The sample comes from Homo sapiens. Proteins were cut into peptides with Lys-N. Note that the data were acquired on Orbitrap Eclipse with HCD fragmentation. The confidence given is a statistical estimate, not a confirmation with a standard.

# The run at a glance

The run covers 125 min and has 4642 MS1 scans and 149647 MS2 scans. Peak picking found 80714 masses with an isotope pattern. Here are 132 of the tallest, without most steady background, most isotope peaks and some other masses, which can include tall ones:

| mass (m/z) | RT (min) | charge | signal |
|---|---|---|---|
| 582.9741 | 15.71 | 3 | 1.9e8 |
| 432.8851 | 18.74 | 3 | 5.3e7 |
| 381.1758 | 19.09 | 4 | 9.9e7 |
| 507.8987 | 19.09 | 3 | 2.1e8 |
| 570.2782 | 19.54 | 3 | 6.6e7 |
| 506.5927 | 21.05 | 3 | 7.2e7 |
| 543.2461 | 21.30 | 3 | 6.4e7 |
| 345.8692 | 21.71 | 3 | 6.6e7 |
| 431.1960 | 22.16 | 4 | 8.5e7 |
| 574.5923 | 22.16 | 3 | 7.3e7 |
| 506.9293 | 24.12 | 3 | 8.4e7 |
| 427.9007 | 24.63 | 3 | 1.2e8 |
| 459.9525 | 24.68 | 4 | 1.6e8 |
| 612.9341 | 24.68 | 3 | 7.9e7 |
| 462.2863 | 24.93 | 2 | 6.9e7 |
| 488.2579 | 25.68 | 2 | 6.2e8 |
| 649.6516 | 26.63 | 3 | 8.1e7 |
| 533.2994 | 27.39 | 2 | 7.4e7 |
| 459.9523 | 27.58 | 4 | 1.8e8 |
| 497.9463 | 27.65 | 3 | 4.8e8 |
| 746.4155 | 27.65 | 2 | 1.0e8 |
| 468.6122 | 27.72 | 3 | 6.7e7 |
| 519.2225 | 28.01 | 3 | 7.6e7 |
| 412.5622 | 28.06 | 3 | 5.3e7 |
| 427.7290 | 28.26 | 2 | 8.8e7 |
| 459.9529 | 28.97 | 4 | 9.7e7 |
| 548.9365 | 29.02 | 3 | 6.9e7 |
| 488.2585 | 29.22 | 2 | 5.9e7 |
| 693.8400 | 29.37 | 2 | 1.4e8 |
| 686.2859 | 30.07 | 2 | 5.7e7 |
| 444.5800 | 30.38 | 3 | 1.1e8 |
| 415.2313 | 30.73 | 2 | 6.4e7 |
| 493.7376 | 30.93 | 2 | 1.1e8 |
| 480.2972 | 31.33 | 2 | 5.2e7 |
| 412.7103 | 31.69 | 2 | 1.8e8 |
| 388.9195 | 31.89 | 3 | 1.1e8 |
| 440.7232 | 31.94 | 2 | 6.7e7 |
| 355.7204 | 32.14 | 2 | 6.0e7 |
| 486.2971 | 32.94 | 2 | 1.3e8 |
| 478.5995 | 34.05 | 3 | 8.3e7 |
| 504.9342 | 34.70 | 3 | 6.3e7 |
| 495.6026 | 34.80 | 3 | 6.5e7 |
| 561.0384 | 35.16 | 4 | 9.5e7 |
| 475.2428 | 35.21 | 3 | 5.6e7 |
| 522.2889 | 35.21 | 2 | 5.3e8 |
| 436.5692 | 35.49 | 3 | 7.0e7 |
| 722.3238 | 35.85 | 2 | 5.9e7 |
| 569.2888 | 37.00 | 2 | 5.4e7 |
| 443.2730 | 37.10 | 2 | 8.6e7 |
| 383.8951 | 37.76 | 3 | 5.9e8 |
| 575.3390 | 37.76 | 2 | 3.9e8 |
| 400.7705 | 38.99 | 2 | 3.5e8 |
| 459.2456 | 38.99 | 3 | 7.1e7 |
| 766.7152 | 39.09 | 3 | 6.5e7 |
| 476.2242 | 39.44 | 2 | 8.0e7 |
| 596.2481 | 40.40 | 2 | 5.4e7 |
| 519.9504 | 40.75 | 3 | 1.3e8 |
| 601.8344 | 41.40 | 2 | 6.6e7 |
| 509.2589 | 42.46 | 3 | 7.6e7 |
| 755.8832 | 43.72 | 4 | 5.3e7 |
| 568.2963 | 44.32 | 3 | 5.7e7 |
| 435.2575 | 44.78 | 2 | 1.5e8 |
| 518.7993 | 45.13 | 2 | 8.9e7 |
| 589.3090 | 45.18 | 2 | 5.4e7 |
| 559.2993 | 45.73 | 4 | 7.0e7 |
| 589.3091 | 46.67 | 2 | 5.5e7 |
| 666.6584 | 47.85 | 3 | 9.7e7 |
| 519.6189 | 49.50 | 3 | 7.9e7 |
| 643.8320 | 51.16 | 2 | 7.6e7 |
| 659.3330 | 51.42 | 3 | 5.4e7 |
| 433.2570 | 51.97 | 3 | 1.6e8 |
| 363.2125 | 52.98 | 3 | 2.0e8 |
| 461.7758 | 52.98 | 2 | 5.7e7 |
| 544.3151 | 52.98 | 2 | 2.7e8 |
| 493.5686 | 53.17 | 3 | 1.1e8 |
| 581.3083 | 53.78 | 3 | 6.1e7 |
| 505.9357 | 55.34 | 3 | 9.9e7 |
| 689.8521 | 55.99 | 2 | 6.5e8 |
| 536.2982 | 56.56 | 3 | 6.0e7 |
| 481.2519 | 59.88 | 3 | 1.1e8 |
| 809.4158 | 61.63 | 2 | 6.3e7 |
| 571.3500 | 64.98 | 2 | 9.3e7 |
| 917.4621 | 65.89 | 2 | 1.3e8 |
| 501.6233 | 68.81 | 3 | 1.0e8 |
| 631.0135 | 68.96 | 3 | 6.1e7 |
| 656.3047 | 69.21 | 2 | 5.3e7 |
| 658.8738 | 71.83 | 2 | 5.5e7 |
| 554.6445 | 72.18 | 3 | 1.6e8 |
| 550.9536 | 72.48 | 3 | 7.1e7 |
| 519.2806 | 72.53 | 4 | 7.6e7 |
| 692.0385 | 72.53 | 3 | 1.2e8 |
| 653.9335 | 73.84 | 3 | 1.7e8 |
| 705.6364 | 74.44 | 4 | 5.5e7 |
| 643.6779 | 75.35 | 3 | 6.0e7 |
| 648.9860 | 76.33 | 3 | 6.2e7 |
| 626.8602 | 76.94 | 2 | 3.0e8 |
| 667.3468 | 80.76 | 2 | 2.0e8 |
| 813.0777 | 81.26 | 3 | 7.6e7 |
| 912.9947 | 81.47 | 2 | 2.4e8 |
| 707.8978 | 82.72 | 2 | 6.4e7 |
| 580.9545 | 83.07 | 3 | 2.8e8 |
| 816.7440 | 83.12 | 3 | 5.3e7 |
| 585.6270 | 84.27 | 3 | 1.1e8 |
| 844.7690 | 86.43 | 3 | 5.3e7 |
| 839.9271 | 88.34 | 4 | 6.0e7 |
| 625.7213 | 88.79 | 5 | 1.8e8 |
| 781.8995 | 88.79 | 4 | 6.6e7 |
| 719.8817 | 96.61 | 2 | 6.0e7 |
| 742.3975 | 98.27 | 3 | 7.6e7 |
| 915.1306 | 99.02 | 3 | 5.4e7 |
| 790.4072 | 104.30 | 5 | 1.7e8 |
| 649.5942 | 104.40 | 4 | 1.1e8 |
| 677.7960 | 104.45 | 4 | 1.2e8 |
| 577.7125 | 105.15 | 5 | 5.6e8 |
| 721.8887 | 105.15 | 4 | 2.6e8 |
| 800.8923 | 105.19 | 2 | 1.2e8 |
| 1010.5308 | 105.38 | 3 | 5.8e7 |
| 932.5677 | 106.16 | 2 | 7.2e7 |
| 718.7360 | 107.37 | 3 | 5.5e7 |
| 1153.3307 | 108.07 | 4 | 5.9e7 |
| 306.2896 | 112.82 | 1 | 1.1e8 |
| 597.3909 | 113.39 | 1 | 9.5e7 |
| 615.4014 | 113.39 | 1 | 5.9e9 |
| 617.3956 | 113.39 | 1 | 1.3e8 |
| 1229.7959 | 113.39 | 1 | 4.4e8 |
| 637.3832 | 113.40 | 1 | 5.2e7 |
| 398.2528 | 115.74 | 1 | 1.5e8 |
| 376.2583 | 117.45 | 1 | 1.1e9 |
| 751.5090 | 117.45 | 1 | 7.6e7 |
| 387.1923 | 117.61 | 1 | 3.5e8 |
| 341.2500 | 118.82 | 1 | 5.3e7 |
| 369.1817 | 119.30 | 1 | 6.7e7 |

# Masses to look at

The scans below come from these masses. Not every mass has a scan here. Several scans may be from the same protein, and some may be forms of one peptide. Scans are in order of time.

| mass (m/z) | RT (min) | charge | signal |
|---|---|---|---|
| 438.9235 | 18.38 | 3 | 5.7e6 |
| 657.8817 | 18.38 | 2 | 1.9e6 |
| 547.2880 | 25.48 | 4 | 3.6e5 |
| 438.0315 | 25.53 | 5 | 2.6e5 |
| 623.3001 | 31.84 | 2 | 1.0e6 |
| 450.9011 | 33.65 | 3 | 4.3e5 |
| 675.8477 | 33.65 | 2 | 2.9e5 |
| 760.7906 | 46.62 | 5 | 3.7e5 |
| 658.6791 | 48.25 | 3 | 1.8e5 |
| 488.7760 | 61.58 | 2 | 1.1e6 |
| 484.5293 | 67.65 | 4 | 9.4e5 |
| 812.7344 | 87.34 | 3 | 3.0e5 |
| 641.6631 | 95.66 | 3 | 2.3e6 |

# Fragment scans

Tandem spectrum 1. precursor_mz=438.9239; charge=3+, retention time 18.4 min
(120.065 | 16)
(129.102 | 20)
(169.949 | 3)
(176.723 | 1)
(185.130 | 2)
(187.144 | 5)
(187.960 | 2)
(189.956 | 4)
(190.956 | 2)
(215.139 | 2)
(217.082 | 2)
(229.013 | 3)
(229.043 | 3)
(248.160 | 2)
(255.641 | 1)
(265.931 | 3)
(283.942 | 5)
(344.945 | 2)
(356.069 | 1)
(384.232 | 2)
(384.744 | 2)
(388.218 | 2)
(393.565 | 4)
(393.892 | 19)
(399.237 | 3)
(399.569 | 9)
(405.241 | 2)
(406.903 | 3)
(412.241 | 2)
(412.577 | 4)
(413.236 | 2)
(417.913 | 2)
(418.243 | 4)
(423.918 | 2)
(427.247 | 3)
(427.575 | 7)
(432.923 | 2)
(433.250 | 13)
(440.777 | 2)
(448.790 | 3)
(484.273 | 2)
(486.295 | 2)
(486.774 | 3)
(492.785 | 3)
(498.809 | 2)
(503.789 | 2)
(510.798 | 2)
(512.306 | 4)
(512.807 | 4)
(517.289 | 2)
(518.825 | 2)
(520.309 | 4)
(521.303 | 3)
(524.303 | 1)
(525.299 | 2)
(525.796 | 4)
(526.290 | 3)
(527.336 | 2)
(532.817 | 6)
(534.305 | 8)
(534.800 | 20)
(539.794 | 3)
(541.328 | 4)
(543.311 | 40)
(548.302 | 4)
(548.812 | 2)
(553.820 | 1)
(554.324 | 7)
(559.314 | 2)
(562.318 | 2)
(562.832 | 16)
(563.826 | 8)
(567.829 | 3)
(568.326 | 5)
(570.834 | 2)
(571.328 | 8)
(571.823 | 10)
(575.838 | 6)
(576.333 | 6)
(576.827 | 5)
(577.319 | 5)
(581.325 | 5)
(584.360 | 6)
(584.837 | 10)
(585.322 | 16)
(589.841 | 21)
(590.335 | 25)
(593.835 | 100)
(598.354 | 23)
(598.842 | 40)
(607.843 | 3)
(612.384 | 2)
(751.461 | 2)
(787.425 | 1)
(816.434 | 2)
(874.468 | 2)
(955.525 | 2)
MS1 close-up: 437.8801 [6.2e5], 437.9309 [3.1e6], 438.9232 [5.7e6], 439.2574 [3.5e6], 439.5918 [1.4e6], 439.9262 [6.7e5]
Proposed sequence: KTLRQIRQGNT, secure
Ions assigned: 593.835: y10^2; 543.311: y9^2; 598.354: b10^2; 589.841: b10-17^2; 534.800: y9-17^2; 585.322: y10-17^2; 120.065: y1; 433.250: precursor-17^3; 584.837: y10-18^2; 534.305: y9-18^2; 532.817: b9-17^2; 187.144: internal TL-28; 541.328: b9^2; 486.774: y8^2; 448.790: b7^2; 816.434: y7; 215.139: internal TL; 432.923: precursor-18^3; 217.082: y2-17

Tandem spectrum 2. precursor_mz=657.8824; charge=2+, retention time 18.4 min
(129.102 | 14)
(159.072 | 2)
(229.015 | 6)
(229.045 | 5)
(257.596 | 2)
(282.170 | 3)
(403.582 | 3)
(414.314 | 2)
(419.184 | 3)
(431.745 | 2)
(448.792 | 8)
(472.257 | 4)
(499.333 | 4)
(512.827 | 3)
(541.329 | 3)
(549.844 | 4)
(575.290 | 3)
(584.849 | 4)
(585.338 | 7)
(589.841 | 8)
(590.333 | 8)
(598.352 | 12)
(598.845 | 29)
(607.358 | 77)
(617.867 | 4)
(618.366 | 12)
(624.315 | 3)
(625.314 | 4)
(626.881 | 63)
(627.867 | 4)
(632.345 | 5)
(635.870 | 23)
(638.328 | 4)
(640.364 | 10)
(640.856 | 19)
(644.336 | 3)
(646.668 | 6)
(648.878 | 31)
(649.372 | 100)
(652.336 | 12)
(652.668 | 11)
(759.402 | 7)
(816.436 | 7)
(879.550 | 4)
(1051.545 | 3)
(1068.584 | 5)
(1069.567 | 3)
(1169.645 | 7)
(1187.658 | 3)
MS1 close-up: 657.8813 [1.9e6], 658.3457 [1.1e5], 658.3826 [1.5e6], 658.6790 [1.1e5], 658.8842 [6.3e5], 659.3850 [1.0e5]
The same neutral mass and time as scan 1, whose b7^2, b9^2, b10^2 and y7 are here too. So this is probably the same peptide, although on its own this scan gives no match.
Proposed sequence: no peptide assigned

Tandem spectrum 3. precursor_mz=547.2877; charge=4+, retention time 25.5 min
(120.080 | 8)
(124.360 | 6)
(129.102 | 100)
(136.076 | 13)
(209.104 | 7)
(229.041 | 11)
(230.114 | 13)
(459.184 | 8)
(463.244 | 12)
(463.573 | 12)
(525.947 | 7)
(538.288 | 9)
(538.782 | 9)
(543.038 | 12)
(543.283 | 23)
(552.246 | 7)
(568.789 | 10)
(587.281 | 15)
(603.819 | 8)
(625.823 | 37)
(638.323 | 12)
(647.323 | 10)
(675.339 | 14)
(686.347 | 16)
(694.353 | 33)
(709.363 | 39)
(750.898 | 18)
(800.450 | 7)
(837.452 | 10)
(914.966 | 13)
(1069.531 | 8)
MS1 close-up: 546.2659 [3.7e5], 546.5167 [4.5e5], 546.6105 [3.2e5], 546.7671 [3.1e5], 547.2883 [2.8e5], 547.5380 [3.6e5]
Proposed sequence: KTQNDVLHAENVKAGRDKY, secure
Ions assigned: 709.363: y6; 625.823: y11^2; 694.353: y12^2; 750.898: y13^2; 686.347: b6; 587.281: b5; 675.339: b12^2; 136.076: immonium Y; 914.966: y16^2; 230.114: internal TQ; 543.038: precursor-17^4; 463.244: y12^3; 638.323: y5; 837.452: y7; 568.789: b10^2; 459.184: internal TQND; 209.104: internal HA; 800.450: y14^2

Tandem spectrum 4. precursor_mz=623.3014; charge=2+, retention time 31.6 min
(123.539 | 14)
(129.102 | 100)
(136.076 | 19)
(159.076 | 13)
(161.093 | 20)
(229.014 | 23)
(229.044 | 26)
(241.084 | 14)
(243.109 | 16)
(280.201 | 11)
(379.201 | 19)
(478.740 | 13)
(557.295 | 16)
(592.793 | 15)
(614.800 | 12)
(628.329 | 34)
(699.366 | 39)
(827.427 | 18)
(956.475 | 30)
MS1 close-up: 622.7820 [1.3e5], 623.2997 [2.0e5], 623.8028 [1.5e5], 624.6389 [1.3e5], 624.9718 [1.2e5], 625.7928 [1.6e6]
Proposed sequence: KEADLAAQEEAA, secure
Ions assigned: 699.366: b7; 628.329: b6; 956.475: b9; 161.093: y2; 827.427: b8; 557.295: b5; 478.740: b9^2

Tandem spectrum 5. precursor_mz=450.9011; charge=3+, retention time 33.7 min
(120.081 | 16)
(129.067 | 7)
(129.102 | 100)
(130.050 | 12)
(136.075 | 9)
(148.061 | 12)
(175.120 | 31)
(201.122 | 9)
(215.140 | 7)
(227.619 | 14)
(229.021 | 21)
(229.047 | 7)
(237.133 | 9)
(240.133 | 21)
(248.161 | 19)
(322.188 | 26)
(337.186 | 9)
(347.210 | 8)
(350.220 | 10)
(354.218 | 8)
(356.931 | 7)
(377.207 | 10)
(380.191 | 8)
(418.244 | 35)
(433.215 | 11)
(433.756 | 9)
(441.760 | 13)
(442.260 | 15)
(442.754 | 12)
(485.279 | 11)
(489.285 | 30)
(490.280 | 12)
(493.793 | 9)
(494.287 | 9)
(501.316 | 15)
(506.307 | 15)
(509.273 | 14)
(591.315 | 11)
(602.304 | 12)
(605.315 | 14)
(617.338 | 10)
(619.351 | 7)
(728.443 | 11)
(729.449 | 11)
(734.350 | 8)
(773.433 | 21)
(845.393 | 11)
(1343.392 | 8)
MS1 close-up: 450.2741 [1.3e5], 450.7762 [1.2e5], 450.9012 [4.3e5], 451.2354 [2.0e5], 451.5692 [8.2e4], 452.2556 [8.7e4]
Proposed sequence: KAFAAQEDLEKT, secure
Ions assigned: 418.244: b4; 489.285: b5; 248.161: y2; 120.081: immonium F; 605.315: y5; 490.280: y4; 845.393: y7-17; 617.338: b6; 377.207: y3; 237.133: y4-17^2; 734.350: y6; 347.210: b3

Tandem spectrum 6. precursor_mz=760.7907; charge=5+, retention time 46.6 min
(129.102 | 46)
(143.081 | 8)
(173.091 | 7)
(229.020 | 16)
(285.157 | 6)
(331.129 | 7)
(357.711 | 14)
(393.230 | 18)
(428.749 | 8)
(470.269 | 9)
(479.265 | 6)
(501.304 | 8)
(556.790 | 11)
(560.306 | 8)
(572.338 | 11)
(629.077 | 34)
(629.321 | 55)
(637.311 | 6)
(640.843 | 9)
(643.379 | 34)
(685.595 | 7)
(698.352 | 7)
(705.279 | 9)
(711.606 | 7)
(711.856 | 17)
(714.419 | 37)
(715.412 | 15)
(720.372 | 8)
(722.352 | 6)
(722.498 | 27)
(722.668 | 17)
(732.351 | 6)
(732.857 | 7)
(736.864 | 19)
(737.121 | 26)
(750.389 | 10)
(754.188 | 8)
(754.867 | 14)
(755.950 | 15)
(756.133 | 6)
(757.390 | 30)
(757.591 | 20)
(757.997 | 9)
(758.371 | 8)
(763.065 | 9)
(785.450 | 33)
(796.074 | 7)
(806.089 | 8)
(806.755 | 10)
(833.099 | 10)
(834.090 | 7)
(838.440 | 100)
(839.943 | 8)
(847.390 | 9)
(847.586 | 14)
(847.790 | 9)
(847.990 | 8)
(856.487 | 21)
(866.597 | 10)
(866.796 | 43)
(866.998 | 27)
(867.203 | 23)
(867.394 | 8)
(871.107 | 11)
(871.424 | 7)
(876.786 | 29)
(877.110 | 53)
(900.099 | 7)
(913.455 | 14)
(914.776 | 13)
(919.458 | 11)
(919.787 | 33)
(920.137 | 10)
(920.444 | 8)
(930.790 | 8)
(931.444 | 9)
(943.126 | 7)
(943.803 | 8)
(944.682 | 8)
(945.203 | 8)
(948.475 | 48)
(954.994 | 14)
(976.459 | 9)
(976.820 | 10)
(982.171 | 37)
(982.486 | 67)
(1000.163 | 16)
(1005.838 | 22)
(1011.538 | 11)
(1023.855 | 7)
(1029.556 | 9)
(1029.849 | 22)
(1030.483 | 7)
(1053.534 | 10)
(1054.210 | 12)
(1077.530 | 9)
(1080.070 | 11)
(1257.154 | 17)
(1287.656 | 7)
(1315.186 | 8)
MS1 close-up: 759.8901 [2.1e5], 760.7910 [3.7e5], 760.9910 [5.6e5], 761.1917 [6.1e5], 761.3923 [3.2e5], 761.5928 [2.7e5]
Proposed sequence: KVTTAAAAAATSQDPEQHLTELREPAPGTNQRQPSK, secure
Ions assigned: 838.440: y22^3; 948.475: y25^3; 129.102: y1-18; 982.171: y26^3; 714.419: b8; 643.379: b7; 785.450: b9; 919.787: y24^3 isotope; 757.390: b16^2; 876.786: y23^3; 1005.838: y27^3; 856.487: b10; 393.230: b9^2; 1257.154: y22^2; 954.994: y17^2; 357.711: b8^2; 572.338: b6; 556.790: y10^2; 919.458: y24^3; 1080.070: y19^2; 1011.538: y18^2; 470.269: b11-18^2; 640.843: y12^2; 763.065: y20^3; 501.304: b5; 839.943: y15^2; 720.372: y19^3; 428.749: b10^2; 560.306: y15^3; 806.089: y21^3; 1287.656: b14; 479.265: b11^2; 285.157: internal AAAA

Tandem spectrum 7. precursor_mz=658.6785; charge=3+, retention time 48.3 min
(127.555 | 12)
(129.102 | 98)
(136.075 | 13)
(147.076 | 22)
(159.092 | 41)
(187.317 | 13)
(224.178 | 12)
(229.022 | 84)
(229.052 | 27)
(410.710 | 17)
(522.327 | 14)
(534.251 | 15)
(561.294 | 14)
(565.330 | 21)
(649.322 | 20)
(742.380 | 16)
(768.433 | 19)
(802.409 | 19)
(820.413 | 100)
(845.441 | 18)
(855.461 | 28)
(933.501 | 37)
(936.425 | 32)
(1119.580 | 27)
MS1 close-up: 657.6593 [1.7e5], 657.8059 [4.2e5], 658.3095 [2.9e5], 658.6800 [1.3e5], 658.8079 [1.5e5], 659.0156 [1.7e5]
Proposed sequence: KLEQDQLWIGTKERTE, probable
Ions assigned: 820.413: y7; 159.092: immonium W; 933.501: y8; 855.461: b7; 1119.580: y9; 802.409: y13^2; 410.710: y7^2; 742.380: b6; 534.251: y4; 224.178: b2-18

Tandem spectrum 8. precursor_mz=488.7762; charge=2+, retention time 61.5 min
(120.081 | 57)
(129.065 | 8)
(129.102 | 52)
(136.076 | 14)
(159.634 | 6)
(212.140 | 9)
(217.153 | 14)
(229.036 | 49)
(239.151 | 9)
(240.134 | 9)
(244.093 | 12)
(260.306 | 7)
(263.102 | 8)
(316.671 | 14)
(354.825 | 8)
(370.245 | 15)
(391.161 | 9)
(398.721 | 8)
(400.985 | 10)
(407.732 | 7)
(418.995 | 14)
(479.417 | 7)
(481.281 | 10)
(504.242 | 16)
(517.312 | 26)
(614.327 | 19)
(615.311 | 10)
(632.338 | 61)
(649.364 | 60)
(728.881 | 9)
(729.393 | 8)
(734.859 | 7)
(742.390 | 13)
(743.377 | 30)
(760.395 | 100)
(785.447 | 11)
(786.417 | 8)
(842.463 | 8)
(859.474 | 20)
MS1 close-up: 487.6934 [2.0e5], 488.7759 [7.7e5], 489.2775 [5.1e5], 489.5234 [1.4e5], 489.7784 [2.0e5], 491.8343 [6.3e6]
Proposed sequence: KQLFDQVV, secure
Ions assigned: 760.395: b6; 632.338: b5; 120.081: immonium F; 743.377: b6-17; 517.312: b4; 859.474: b7; 614.327: b5-18; 504.242: internal QLFD; 370.245: b3; 316.671: b5^2; 217.153: y2; 742.390: b6-18; 244.093: internal DQ; 615.311: b5-17; 240.134: b2-17; 391.161: internal FDQ; 239.151: b2-18; 263.102: internal FD

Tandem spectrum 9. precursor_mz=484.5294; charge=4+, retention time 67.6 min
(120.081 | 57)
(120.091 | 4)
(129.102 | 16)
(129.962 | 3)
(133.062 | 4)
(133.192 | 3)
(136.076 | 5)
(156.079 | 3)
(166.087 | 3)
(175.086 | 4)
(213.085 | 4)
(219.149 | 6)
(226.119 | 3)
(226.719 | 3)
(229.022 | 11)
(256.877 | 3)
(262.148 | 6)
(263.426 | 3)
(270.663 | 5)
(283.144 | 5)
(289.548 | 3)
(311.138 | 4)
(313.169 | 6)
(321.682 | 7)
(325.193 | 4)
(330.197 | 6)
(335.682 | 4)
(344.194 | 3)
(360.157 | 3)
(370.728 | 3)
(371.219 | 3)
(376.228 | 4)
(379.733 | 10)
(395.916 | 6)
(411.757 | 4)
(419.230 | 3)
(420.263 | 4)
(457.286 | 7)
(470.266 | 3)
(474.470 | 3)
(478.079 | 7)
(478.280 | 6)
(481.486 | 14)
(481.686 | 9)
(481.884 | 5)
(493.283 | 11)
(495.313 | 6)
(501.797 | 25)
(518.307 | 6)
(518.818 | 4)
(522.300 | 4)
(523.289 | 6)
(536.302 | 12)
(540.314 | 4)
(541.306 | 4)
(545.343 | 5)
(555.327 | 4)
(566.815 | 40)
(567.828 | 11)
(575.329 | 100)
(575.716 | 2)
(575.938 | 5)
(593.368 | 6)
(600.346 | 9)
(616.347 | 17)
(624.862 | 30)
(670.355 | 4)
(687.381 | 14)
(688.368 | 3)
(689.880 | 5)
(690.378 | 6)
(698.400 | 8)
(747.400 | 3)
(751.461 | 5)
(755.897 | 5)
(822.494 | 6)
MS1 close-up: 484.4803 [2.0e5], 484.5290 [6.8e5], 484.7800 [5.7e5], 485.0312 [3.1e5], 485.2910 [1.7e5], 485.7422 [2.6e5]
Proposed sequence: KKAPDFVFYAPRLRIN, secure
Ions assigned: 575.329: y9^2; 120.081: immonium F; 566.815: y9-17^2; 624.862: y10^2; 501.797: y8^2; 616.347: y10-17^2; 129.102: b2^2; 687.381: b6; 493.283: y8-17^2; 698.400: y11^2; 523.289: b5-17; 262.148: b5-17^2; 690.378: y11-17^2 isotope; 822.494: y7-17; 751.461: y6-17; 283.144: internal FY-28; 136.076: immonium Y; 270.663: b5^2; 689.880: y11-17^2; 311.138: internal FY; 335.682: b6-17^2; 540.314: b5; 420.263: y7^2; 376.228: y6-17^2; 670.355: b6-17; 133.062: y1; 213.085: internal PD; 522.300: b5-18; 360.157: internal PDF; 747.400: y12-17^2; 344.194: b6^2

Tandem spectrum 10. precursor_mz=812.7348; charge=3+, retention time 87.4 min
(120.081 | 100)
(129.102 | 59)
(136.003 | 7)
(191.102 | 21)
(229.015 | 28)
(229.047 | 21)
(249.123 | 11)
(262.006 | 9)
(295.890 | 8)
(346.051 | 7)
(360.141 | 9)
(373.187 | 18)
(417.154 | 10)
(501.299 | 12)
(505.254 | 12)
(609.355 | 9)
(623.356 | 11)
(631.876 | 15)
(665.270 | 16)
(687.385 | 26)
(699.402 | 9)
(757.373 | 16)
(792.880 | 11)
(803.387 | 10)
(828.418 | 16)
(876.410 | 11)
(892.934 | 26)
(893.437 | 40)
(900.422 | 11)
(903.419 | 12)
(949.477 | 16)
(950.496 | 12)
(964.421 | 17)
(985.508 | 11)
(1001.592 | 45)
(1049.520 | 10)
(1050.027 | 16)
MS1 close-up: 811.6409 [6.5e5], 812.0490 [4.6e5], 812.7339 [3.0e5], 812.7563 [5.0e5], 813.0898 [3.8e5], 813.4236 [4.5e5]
Proposed sequence: KQAADQMKNQEQLAAELAEFTA via the M+1 peak, probable
Ions assigned: 120.081: b2-18^2; 893.437: b16^2 isotope; 892.934: b16^2; 191.102: y2; 828.418: b15^2; 757.373: b13^2; 949.477: b17^2; 1050.027: b19^2 isotope; 249.123: b5-17^2; 792.880: b14^2; 1049.520: b19^2

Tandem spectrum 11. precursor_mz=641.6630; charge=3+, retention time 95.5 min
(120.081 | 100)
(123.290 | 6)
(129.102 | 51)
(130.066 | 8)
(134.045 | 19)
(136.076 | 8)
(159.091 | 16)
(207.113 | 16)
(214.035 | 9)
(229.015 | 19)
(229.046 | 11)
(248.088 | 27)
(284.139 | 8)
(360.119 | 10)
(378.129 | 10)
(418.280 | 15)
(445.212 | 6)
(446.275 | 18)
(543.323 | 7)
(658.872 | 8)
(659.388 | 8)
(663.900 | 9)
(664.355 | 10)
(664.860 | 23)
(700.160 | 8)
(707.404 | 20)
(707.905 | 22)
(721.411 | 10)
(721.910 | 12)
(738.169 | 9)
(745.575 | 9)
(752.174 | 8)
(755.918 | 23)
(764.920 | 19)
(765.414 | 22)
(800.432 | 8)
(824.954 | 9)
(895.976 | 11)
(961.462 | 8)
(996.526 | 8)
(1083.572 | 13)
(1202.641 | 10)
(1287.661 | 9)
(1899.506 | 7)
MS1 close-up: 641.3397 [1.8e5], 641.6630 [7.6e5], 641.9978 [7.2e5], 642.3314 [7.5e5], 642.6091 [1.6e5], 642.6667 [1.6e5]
Proposed sequence: KIGFPWSEIRNISFND, probable
Ions assigned: 120.081: immonium F; 248.088: y2; 664.860: b11^2; 755.918: b13-18^2; 134.045: y1; 764.920: b13^2; 446.275: b4; 159.091: immonium W; 418.280: a4; 721.910: b12^2 isotope; 378.129: y3-17; 721.411: b12^2; 961.462: y8-17; 284.139: internal PW; 543.323: b5

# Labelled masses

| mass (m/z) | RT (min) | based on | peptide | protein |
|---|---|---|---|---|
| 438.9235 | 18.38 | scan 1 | KTLRQIRQGNT | RDX (or a close relative) |
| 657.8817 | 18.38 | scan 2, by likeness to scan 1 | KTLRQIRQGNT | RDX (or a close relative) |
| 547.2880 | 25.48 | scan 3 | KTQNDVLHAENVKAGRDKY | RDX |
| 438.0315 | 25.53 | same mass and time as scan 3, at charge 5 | KTQNDVLHAENVKAGRDKY | RDX |
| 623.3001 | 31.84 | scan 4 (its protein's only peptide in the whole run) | KEADLAAQEEAA | MRPL11 (rests on one peptide) |
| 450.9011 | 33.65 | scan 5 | KAFAAQEDLEKT | RDX |
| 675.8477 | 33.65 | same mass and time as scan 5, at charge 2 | KAFAAQEDLEKT | RDX |
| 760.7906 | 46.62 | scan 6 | KVTTAAAAAATSQDPEQHLTELREPAPGTNQRQPSK | COPS7A |
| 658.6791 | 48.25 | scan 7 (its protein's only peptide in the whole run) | KLEQDQLWIGTKERTE | UBFD1 (rests on one peptide) |
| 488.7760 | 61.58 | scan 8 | KQLFDQVV | RDX (or a close relative) |
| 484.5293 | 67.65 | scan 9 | KKAPDFVFYAPRLRIN | RDX (or a close relative) |
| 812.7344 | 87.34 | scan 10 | KQAADQMKNQEQLAAELAEFTA via the M+1 peak | RDX |
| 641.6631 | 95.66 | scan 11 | KIGFPWSEIRNISFND | RDX (or a close relative) |

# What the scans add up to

- Scans 1, 3, 5, 8, 9, 10 and 11: 7 peptides of Radixin (RDX, P35241). These scans cover residues 27-34, 237-252, 262-277, 405-426, 448-459 and 544-573 of its 583 residues. 4 of the peptides could also come from a close relative.